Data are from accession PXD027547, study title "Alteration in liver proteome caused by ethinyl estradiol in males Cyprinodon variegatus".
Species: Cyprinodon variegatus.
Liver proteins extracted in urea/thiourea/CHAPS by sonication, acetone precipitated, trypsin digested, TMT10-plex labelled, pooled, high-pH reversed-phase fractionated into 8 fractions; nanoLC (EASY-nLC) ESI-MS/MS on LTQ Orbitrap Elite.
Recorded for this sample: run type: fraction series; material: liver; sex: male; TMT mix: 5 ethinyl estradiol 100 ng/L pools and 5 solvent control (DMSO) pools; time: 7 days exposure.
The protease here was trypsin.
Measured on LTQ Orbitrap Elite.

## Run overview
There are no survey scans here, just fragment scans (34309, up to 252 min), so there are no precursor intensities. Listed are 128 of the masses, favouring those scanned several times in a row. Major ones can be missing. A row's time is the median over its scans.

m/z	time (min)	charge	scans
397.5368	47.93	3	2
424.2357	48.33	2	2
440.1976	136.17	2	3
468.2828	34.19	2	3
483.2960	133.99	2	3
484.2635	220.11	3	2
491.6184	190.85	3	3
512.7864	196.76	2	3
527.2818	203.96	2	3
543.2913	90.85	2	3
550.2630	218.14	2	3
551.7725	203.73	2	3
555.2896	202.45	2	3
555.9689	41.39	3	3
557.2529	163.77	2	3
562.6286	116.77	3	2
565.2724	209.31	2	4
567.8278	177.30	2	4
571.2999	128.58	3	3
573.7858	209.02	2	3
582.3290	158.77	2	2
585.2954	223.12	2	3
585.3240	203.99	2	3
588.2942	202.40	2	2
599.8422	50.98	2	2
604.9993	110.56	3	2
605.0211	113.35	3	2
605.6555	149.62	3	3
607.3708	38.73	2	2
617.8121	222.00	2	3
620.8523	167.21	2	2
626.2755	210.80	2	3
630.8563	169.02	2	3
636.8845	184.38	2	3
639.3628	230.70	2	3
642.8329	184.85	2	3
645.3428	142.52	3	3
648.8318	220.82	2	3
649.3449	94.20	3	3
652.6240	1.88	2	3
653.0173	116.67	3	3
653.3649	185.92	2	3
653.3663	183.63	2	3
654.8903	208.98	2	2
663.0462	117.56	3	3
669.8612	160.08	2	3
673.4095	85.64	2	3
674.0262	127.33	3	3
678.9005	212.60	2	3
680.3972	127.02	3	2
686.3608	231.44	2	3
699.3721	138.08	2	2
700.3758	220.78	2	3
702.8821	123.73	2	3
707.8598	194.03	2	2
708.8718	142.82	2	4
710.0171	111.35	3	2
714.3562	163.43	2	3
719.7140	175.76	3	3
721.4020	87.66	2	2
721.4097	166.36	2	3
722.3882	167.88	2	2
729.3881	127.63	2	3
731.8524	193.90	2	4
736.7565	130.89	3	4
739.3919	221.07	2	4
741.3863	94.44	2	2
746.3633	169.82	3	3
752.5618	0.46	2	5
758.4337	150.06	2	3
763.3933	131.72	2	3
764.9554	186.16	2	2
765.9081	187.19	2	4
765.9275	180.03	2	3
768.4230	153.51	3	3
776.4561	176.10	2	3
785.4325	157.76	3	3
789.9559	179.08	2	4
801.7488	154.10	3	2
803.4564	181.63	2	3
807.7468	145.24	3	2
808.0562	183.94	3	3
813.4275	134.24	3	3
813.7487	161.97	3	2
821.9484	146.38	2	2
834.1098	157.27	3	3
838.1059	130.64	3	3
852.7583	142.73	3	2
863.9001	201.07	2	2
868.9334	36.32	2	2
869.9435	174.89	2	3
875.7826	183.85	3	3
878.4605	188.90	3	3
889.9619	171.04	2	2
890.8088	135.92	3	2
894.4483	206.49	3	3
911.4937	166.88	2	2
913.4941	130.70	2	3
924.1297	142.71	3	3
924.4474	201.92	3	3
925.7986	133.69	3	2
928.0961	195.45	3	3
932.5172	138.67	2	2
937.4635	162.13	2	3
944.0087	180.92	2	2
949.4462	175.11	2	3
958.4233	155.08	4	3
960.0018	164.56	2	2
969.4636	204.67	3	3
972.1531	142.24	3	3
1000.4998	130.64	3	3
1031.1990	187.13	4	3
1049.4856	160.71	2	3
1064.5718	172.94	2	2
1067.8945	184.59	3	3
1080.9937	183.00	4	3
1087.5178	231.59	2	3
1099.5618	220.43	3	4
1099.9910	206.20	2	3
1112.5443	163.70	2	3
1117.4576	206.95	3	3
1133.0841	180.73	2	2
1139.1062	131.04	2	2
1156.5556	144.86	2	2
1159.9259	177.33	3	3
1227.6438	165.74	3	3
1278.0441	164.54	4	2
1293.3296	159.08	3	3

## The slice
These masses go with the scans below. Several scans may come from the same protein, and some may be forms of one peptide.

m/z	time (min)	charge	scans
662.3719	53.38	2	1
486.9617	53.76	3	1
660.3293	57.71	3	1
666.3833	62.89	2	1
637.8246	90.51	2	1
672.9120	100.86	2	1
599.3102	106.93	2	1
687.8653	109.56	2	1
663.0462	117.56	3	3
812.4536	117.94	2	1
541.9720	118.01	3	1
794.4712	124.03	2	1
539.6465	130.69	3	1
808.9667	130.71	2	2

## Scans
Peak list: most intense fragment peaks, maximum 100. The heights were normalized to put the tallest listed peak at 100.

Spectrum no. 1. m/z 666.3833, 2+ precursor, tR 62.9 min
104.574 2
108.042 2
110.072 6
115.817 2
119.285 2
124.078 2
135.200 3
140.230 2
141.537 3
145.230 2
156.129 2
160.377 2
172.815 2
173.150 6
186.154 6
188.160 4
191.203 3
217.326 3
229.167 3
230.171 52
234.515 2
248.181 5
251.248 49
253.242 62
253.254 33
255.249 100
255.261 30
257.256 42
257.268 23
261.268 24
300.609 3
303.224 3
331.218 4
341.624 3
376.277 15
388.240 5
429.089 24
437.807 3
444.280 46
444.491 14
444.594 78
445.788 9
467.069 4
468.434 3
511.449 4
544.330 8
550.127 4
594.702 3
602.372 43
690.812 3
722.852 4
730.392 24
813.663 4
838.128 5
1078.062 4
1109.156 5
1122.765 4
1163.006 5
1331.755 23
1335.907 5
Fragment annotation: 230.171 tag ion, 303.224 a1, 331.218 b1, 376.277 y1, 388.240 b2, 544.330 b4, 602.372 y3, 730.392 b6, 1331.755 prec
Candidate: (+229.16)-TGVGADPEK(+229.16)
Chance of being right: 40%
Runners-up: -

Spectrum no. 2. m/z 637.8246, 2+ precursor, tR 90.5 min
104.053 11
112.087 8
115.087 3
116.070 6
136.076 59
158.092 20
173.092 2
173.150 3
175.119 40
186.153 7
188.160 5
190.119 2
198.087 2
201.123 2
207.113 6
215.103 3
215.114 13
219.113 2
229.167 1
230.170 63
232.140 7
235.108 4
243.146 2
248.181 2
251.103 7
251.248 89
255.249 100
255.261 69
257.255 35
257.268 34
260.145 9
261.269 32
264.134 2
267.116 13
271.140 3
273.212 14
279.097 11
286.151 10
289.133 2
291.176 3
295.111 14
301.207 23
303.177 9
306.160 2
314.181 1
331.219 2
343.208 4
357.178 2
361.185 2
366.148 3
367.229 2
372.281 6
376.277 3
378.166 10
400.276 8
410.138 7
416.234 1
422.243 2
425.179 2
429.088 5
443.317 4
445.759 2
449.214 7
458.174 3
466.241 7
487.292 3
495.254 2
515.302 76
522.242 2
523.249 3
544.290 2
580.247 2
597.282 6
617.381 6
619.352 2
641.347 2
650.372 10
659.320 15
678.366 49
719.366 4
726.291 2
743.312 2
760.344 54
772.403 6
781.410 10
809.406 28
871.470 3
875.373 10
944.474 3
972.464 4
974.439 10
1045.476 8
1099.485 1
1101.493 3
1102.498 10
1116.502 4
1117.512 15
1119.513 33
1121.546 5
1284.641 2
Fragment annotation: 104.053 imm(M), 112.087 imm(R-NH3), 136.076 imm(Y), 158.092 y1-NH3, 175.119 y1, 215.114 y2-NH3, 230.170 tag ion, 232.140 y2, 273.212 a1, 286.151 y3-NH3, 301.207 b1, 303.177 y3, 366.148 int(MYA), 372.281 a2, 378.166 int(VDY), 400.276 b2, 410.138 int(DYM), 449.214 y4-NH3, 458.174 int(YMY), 466.241 y4, 515.302 b3, 597.282 y5, 650.372 a4, 678.366 b4, 743.312 y6-NH3, 760.344 y6, 781.410 a5, 809.406 b5, 875.373 y7, 944.474 a6, 972.464 b6, 974.439 y8
Candidate: (+229.16)-AVDYMYAGR
Chance of being right: 99%
Runners-up: -

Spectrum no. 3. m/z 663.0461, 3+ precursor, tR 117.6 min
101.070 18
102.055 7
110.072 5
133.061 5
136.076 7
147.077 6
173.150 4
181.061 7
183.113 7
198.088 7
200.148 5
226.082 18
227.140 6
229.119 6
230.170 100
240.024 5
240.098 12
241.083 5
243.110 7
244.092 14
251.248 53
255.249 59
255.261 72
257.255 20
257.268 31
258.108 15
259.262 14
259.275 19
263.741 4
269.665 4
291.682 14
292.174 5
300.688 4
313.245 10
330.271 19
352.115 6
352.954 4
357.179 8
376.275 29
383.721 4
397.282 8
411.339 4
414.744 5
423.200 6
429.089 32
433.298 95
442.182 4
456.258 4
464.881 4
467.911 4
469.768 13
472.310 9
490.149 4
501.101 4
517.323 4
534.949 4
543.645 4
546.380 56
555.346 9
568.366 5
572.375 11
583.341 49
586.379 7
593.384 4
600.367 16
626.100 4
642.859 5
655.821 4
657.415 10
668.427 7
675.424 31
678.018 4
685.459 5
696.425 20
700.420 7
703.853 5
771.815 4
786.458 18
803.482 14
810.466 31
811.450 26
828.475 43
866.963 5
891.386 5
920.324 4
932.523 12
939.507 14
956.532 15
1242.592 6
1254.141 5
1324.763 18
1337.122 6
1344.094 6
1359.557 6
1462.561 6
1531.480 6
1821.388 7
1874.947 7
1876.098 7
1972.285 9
Fragment annotation: 101.070 a1, 102.055 imm(E), 226.082 b2-NH3, 229.119 int(LD), 230.170 tag ion, 240.098 int(EQ-H2O), 243.110 b2, 244.092 int(DQ), 258.108 int(EQ), 291.682 b3-H2O++, 292.174 b3-NH3++, 300.688 b3++, 357.179 int(LDQ), 376.275 y1, 414.744 b5++, 433.298 y2, 469.768 b6-H2O++, 472.310 int(NK(+229.16)), 546.380 y3, 572.375 a3, 583.341 b3-NH3, 586.379 int(K(+229.16)LD), 600.367 b3, 657.415 y4-H2O, 675.424 y4, 696.425 b4-NH3, 700.420 int(NK(+229.16)LD), 786.458 y5-NH3, 803.482 y5, 810.466 b5-H2O, 811.450 b5-NH3, 828.475 b5, 932.523 y6, 939.507 b6-NH3, 956.532 b6
Candidate: QNK(+229.16)LDQVEQELGK(+229.16)
Chance of being right: 99%
Runners-up: -

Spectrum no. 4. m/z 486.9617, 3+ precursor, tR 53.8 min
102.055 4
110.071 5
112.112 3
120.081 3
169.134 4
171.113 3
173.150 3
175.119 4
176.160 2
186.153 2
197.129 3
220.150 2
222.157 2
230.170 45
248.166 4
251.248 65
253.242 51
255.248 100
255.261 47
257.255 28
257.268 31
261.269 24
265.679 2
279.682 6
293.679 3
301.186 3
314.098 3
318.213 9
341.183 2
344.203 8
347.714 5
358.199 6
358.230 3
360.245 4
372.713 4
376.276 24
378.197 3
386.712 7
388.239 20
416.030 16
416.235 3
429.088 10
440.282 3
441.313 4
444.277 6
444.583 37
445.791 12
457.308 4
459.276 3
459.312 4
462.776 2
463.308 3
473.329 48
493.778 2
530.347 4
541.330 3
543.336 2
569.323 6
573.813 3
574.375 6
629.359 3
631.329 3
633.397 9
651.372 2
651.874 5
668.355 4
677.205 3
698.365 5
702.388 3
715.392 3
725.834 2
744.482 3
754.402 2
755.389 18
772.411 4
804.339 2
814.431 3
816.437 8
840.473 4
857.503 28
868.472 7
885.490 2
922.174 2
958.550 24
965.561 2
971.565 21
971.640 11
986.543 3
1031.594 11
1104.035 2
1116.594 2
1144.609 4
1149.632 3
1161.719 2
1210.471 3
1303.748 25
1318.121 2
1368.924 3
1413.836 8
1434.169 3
Fragment annotation: 102.055 imm(E), 220.150 b2-H2O++, 230.170 tag ion, 293.679 b3++, 358.199 b4++, 376.276 y1, 378.197 b5-NH3++, 386.712 b5++, 440.282 b2-NH3, 457.308 b2, 473.329 y2, 493.778 b7++, 569.323 b3-NH3, 574.375 y3, 698.365 b4-NH3, 715.392 b4, 744.482 y5, 754.402 b5-H2O, 755.389 b5-NH3, 772.411 b5, 857.503 a6, 868.472 b6-NH3, 885.490 b6, 958.550 a7, 986.543 b7
Candidate: (+229.16)-AREEGLTPK(+229.16)
Chance of being right: 99%
Runners-up: -

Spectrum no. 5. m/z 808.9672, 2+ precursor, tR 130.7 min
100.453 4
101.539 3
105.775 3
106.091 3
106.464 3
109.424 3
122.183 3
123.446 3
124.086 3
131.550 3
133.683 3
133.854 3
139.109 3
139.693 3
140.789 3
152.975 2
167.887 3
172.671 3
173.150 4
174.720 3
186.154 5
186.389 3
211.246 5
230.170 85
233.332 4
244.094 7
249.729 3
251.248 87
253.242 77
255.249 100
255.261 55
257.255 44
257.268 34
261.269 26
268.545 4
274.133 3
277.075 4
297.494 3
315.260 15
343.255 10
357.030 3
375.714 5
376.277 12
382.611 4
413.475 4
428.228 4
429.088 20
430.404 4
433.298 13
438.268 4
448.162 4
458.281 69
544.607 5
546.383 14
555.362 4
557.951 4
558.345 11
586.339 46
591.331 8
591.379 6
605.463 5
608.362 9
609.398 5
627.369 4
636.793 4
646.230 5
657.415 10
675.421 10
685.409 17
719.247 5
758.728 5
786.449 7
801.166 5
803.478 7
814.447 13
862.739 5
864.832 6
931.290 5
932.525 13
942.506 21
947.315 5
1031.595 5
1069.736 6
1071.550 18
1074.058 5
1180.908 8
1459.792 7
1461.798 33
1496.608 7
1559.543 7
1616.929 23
Against scan 3, the neutral mass is about 370.20 Da lighter. The peaks in common include that scan's y1, y2, y3, y4, y5 and y6. Shifted by that mass: scan 3's b5 to 458.281 (b2 here), b6 to 586.339 (b3 here).
Fragment annotation: 230.170 tag ion, 315.260 a1, 343.255 b1, 376.277 y1, 433.298 y2, 458.281 b2, 546.383 y3, 558.345 a3, 586.339 b3, 657.415 y4-H2O, 675.421 y4, 685.409 b4, 786.449 y5-NH3, 803.478 y5, 814.447 b5, 932.525 y6, 942.506 b6, 1031.595 y7, 1071.550 b7, 1616.929 prec
Candidate: (+229.16)-LDQVEQELGK(+229.16)
Chance of being right: 99%
Runners-up: -

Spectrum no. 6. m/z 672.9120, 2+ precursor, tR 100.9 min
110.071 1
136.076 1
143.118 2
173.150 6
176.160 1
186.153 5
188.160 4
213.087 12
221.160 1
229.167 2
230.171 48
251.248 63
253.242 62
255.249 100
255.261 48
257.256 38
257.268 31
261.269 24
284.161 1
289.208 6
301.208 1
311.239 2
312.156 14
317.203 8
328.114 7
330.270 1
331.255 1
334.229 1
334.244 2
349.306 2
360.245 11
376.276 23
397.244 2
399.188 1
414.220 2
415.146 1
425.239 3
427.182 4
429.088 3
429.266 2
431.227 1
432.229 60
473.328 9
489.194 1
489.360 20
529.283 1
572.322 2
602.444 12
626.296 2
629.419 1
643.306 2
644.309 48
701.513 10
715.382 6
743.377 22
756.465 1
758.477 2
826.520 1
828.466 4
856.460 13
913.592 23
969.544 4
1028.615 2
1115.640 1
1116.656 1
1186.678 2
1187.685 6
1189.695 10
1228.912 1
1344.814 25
Fragment annotation: 230.171 tag ion, 289.208 a1, 312.156 int(PDV), 317.203 b1, 328.114 int(DPD), 376.276 y1, 414.220 b2-H2O, 425.239 int(PDVI), 427.182 int(DPDV), 432.229 b2, 489.360 y2, 529.283 b3, 602.444 y3, 626.296 b4-H2O, 644.309 b4, 701.513 y4, 715.382 a5, 743.377 b5, 828.466 a6, 856.460 b6, 913.592 y6, 969.544 b7, 1028.615 y7, 1344.814 prec
Candidate: (+229.16)-SDPDVILK(+229.16)
Chance of being right: 99%
Runners-up: -

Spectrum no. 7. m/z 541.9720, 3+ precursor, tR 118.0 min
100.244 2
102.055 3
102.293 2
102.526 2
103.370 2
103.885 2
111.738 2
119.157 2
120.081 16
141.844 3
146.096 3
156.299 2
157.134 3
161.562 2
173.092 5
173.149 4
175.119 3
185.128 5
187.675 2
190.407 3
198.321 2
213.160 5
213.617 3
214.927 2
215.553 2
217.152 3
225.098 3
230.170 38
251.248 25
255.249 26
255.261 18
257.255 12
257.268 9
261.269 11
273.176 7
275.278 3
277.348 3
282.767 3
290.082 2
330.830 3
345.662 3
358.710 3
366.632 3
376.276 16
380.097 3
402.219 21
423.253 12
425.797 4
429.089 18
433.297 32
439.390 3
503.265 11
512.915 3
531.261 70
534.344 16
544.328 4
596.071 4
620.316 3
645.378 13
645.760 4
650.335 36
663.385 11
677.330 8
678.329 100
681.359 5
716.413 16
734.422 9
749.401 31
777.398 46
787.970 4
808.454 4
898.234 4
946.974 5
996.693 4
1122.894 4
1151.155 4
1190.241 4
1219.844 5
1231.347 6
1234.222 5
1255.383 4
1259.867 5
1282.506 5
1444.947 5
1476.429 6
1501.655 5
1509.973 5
Fragment annotation: 102.055 imm(E), 120.081 imm(F), 157.134 int(LA-CO), 185.128 int(LA), 213.160 int(VL), 217.152 y2++, 230.170 tag ion, 358.710 y5-H2O++, 376.276 y1, 402.219 b2, 433.297 y2, 503.265 a3, 531.261 b3, 534.344 y3, 645.378 y4-H2O, 650.335 a4, 663.385 y4, 678.329 b4, 716.413 y5-H2O, 734.422 y5, 749.401 a5, 777.398 b5
Candidate: (+229.16)-GDEFVLAETGK(+229.16)
Chance of being right: 99%
Runners-up: -

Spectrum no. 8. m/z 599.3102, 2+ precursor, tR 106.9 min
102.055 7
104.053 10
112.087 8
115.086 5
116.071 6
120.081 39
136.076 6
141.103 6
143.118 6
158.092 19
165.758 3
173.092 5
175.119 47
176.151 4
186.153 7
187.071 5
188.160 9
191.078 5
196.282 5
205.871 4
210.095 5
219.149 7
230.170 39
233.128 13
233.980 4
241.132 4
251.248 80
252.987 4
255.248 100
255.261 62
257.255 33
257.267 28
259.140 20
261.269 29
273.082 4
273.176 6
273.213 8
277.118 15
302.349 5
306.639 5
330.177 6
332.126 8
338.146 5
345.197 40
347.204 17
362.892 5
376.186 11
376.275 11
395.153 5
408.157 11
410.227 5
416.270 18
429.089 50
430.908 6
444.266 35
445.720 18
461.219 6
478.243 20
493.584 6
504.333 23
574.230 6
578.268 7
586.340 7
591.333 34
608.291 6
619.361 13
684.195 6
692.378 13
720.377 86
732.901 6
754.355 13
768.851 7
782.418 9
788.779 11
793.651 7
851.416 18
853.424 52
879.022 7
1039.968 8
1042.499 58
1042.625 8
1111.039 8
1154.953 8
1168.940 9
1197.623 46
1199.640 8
Fragment annotation: 102.055 imm(E), 104.053 imm(M), 112.087 imm(R-NH3), 120.081 imm(F), 158.092 y1-NH3, 175.119 y1, 230.170 tag ion, 259.140 y2-NH3, 330.177 y3-NH3, 332.126 int(EMA), 345.197 b1, 347.204 y3, 376.186 int(VFE), 408.157 int(FEM), 416.270 a2, 444.266 b2, 461.219 y4-NH3, 478.243 y4, 591.333 b3, 692.378 a4, 720.377 b4, 754.355 y6, 851.416 b5, 853.424 y7
Candidate: (+229.16)-DVFEMATR
Chance of being right: 99%
Runners-up: -

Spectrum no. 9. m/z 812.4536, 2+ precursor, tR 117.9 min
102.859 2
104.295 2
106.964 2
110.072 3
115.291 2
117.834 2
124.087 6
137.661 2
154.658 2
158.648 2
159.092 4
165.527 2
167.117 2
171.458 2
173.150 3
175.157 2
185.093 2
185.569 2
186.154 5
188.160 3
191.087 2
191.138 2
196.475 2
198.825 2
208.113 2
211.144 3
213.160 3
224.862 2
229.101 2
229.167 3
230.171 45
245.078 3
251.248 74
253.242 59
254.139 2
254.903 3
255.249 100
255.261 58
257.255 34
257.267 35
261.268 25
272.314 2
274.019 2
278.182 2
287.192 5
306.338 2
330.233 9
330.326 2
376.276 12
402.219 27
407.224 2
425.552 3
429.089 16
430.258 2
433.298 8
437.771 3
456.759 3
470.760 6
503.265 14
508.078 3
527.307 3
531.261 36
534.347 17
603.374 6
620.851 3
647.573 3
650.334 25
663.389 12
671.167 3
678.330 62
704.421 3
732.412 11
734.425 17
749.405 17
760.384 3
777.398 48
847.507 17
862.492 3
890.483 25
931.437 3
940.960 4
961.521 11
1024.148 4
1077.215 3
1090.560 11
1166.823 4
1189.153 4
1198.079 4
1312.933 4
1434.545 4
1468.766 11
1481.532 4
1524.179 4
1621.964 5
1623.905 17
Same neutral mass as scan 7, in a different charge state and at about the same time. Shared peaks include that scan's b3, b4, b5, y1, y2, y3, y4 and y5.
Fragment annotation: 230.171 tag ion, 287.192 b1, 376.276 y1, 402.219 b2, 433.298 y2, 503.265 a3, 531.261 b3, 534.347 y3, 650.334 a4, 663.389 y4, 678.330 b4, 734.425 y5, 749.405 a5, 777.398 b5, 847.507 y6, 862.492 a6, 890.483 b6, 961.521 b7, 1090.560 b8, 1623.905 prec
Candidate: (+229.16)-GDEFVLAETGK(+229.16)
Chance of being right: 99%
Runners-up: -

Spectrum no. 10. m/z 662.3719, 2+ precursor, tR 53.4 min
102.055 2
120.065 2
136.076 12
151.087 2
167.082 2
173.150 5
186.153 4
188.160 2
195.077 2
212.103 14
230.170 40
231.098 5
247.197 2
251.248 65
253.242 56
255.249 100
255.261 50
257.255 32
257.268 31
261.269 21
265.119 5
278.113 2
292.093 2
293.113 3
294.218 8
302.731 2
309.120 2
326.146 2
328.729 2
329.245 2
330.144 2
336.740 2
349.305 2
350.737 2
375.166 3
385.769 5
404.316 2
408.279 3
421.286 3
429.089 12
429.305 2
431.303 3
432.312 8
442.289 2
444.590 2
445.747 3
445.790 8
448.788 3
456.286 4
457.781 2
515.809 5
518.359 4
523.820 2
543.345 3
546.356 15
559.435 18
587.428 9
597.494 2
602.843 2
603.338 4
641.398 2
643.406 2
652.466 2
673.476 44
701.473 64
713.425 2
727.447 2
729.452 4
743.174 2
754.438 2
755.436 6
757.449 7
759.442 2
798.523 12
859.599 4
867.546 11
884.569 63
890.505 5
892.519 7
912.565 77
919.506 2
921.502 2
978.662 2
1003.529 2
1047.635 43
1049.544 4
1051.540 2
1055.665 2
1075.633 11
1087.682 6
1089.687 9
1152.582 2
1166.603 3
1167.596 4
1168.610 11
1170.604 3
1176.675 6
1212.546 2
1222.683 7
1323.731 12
Fragment annotation: 102.055 y1-H2O, 120.065 y1, 136.076 imm(Y), 230.170 tag ion, 231.098 y2-H2O, 326.146 int(NPN), 375.166 int(PNY), 559.435 a1, 587.428 b1, 602.843 b6++, 673.476 a2, 701.473 b2, 798.523 b3, 884.569 a4, 912.565 b4, 1047.635 a5, 1075.633 b5, 1323.731 prec
Candidate: (+229.16)-K(+229.16)NPNYET
Chance of being right: 99%
Runners-up: -

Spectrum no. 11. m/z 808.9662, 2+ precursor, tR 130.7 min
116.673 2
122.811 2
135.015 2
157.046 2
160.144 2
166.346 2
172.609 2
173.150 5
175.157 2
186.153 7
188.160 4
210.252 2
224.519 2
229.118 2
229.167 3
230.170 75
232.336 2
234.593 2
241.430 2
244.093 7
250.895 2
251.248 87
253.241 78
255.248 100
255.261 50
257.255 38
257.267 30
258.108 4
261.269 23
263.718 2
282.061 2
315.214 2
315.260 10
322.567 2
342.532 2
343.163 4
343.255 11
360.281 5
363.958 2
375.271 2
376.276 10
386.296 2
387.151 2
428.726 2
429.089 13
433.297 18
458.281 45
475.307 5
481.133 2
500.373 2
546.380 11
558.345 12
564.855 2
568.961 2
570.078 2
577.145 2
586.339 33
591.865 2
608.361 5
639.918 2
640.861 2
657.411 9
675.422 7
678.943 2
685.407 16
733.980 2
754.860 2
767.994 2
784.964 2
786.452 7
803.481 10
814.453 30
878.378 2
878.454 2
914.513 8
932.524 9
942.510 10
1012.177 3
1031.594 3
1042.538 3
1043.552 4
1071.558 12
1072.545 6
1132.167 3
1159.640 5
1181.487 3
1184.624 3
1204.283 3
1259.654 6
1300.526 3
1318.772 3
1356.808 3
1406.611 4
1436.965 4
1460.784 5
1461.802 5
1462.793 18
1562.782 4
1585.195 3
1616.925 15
Same precursor as scan 5 and at about the same time. Shared peaks include scan 5's b7, y1, y2, y3, y4, y5, y6 and y7.
Fragment annotation: 230.170 tag ion, 315.260 a1, 343.163 int(DQV), 343.255 b1, 376.276 y1, 387.151 int(EQE), 433.297 y2, 458.281 b2, 546.380 y3, 558.345 a3, 586.339 b3, 657.411 y4-H2O, 675.422 y4, 685.407 b4, 786.452 y5-NH3, 803.481 y5, 814.453 b5, 914.513 y6-H2O, 932.524 y6, 942.510 b6, 1031.594 y7, 1043.552 a7, 1071.558 b7, 1159.640 y8, 1184.624 b8, 1616.925 prec
Candidate: (+229.16)-LDQVEQELGK(+229.16)
Chance of being right: 99%
Runners-up: -

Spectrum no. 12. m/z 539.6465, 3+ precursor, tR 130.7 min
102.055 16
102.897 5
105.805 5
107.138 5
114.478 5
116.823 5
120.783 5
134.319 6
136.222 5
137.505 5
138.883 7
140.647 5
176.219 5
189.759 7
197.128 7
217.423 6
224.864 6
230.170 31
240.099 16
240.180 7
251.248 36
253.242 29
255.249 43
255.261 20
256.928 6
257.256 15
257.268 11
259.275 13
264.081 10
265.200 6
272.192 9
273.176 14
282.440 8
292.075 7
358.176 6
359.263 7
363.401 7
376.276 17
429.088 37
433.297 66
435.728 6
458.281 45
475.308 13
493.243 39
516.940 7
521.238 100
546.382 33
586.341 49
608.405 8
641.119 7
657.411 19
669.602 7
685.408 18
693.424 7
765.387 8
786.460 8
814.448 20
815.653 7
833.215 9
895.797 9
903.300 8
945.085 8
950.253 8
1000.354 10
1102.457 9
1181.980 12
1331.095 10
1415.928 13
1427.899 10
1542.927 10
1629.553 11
The same neutral mass as scan 11, in a different charge state and at about the same time. Recurring here: that scan's b2, b3, b4, b5, y1, y2 and y3.
Fragment annotation: 102.055 imm(E), 230.170 tag ion, 376.276 y1, 433.297 y2, 458.281 b2, 546.382 y3, 586.341 b3, 657.411 y4-H2O, 685.408 b4, 786.460 y5-NH3, 814.448 b5
Candidate: (+229.16)-LDQVEQELGK(+229.16)
Chance of being right: 99%
Runners-up: -

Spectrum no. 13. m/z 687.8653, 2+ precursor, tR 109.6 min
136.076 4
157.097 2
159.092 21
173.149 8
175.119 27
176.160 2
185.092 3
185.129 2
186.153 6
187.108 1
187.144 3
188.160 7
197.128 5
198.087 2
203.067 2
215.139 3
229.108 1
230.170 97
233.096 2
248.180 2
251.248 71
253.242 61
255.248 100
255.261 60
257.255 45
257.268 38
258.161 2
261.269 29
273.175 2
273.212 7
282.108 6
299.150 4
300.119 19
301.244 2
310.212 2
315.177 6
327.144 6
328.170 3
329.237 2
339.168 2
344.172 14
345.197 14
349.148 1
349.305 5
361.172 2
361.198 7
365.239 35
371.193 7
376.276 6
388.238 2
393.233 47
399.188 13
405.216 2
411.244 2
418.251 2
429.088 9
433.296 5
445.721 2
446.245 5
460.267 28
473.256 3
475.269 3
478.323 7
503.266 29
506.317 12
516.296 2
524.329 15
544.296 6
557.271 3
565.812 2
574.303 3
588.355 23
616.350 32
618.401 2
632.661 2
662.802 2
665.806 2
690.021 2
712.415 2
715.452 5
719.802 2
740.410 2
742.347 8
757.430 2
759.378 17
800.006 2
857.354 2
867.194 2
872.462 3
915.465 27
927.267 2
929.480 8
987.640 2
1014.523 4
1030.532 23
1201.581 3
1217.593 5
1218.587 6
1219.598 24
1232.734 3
Fragment annotation: 159.092 imm(W), 175.119 y1, 230.170 tag ion, 282.108 int(PSD-H2O), 300.119 int(PSD), 344.172 y2-NH3, 345.197 b1, 361.198 y2, 399.188 int(PSDV), 418.251 a2, 446.245 b2, 460.267 y3, 475.269 a3, 503.266 b3, 588.355 a4, 616.350 b4, 742.347 y6-NH3, 759.378 y6, 872.462 y7, 915.465 b7, 929.480 y8, 1014.523 b8, 1030.532 y9
Candidate: (+229.16)-DTGIPSDVWR
Chance of being right: 99%
Runners-up: -

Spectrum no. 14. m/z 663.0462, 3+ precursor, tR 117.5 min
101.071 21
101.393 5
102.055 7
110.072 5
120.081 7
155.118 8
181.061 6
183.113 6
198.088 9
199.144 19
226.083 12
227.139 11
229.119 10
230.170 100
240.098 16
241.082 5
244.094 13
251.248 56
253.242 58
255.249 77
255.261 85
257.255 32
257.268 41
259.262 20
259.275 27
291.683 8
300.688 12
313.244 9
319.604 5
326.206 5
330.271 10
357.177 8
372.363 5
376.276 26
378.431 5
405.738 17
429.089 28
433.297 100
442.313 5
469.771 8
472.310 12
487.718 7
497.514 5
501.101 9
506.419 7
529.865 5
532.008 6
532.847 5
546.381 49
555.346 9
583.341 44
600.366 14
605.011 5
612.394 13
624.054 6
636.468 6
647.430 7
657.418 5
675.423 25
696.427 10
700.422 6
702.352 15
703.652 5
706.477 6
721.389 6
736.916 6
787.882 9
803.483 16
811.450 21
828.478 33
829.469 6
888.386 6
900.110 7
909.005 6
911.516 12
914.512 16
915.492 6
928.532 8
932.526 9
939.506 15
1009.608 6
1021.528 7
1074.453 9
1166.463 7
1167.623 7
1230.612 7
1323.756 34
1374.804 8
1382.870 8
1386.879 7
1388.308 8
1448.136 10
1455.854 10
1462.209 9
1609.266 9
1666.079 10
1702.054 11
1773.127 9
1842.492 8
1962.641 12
The same precursor as scan 3 and at about the same time. Recurring here: that scan's b3++, b5, y1, y2, y3, y4, y5 and y6.
Fragment annotation: 101.071 a1, 102.055 imm(E), 226.083 b2-NH3, 230.170 tag ion, 291.683 b3-H2O++, 300.688 b3++, 357.177 int(LDQ), 376.276 y1, 405.738 b5-H2O++, 433.297 y2, 469.771 b6-H2O++, 546.381 y3, 583.341 b3-NH3, 600.366 b3, 657.418 y4-H2O, 675.423 y4, 696.427 b4-NH3, 700.422 int(NK(+229.16)LD), 803.483 y5, 811.450 b5-NH3, 828.478 b5, 914.512 y6-H2O, 915.492 y6-NH3, 932.526 y6, 939.506 b6-NH3, 1167.623 b8-NH3
Candidate: QNK(+229.16)LDQVEQELGK(+229.16)
Chance of being right: 99%
Runners-up: -

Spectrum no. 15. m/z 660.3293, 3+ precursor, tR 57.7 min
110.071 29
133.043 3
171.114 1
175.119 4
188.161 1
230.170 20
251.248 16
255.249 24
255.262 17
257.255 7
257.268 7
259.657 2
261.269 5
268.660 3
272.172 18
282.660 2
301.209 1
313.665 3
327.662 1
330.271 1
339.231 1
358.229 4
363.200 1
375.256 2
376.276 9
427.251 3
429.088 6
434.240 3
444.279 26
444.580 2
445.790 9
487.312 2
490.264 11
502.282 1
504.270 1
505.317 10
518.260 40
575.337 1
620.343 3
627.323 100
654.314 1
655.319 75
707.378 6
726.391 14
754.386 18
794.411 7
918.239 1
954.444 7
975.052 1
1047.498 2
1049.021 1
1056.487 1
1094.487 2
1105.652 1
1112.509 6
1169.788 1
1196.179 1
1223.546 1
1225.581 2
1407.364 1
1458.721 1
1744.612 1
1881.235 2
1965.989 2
Fragment annotation: 110.071 imm(H), 133.043 imm(C(cam)), 171.114 int(IG), 230.170 tag ion, 301.209 b1, 358.229 b2, 376.276 y1, 434.240 b6++, 487.312 y2-H2O, 490.264 a3, 504.270 b8-H2O++, 505.317 y2, 518.260 b3, 620.343 y3, 627.323 a4, 655.319 b4, 707.378 y4, 726.391 a5, 754.386 b5, 794.411 y5, 954.444 y6, 1112.509 y8
Candidate: (+229.16)-AGC(+57.02)HVIGTC(+57.02)SSDEK(+229.16)
Chance of being right: 99%
Runners-up: -

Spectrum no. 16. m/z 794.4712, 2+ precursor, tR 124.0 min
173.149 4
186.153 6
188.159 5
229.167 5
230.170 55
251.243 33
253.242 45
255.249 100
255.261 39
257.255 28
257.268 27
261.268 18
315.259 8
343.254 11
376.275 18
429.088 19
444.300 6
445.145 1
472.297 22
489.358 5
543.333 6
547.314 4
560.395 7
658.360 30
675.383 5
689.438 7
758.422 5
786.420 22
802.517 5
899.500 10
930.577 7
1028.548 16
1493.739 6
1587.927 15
Fragment annotation: 230.170 tag ion, 315.259 a1, 343.254 b1, 376.275 y1, 444.300 a2, 472.297 b2, 489.358 y2, 543.333 b3, 560.395 y3, 658.360 b4, 689.438 y4, 758.422 a5, 786.420 b5, 802.517 y5, 899.500 b6, 930.577 y6, 1028.548 b7, 1587.927 prec
Candidate: (+229.16)-LEADQIEALK(+229.16)
Chance of being right: 99%
Runners-up: -

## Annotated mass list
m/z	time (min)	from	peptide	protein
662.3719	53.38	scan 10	(+229.16)-K(+229.16)NPNYET	26S proteasome non-ATPase regulatory subunit 2 (A0A3Q2CFX6)
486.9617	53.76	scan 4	(+229.16)-AREEGLTPK(+229.16)	Methionine--tRNA ligase, cytoplasmic (A0A3Q2GFU8)
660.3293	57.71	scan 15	(+229.16)-AGC(+57.02)HVIGTC(+57.02)SSDEK(+229.16)	15-oxoprostaglandin 13-reductase (A0A3Q2GN59)
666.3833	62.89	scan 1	(+229.16)-TGVGADPEK(+229.16) (only a guess)	Methionine--tRNA ligase, cytoplasmic (A0A3Q2GFU8), if the peptide is right
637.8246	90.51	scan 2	(+229.16)-AVDYMYAGR	15-oxoprostaglandin 13-reductase (A0A3Q2GN59)
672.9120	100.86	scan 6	(+229.16)-SDPDVILK(+229.16)	Proliferation-associated 2G4, b (A0A3Q2CZB4)
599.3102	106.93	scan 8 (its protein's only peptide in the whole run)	(+229.16)-DVFEMATR	a variant or close relative of Rho-related GTP-binding protein RhoA-C (A0A3Q2EGD7) (rests on one peptide)
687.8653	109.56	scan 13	(+229.16)-DTGIPSDVWR	Methionine--tRNA ligase, cytoplasmic (A0A3Q2GFU8)
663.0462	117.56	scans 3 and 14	QNK(+229.16)LDQVEQELGK(+229.16)	ATP synthase peripheral stalk subunit OSCP, mitochondrial (A0A3Q2D994)
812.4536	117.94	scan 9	(+229.16)-GDEFVLAETGK(+229.16)	Proliferation-associated 2G4, b (A0A3Q2CZB4)
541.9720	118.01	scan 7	(+229.16)-GDEFVLAETGK(+229.16)	Proliferation-associated 2G4, b (A0A3Q2CZB4)
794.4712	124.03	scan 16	(+229.16)-LEADQIEALK(+229.16)	Methionine--tRNA ligase, cytoplasmic (A0A3Q2GFU8)
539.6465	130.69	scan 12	(+229.16)-LDQVEQELGK(+229.16)	ATP synthase peripheral stalk subunit OSCP, mitochondrial (A0A3Q2D994)
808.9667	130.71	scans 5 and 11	(+229.16)-LDQVEQELGK(+229.16)	ATP synthase peripheral stalk subunit OSCP, mitochondrial (A0A3Q2D994)

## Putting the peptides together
- Scans 2 and 15: 2 peptides of 15-oxoprostaglandin 13-reductase (A0A3Q2GN59). These scans cover residues 224-237 and 380-388 of its 407 residues.
- Scans 3, 5, 11, 12 and 14: 2 peptides of ATP synthase peripheral stalk subunit OSCP, mitochondrial (A0A3Q2D994). These scans cover residues 49-61 of its 209 residues.
- Scans 4, 13 and 16: 3 peptides of Methionine--tRNA ligase, cytoplasmic (A0A3Q2GFU8). These scans cover residues 322-330, 609-618 and 808-817 of its 914 residues. Scan 1 may belong here too.
- Scans 6, 7 and 9: 2 peptides of Proliferation-associated 2G4, b (A0A3Q2CZB4). These scans cover residues 52-62 and 94-101 of its 392 residues.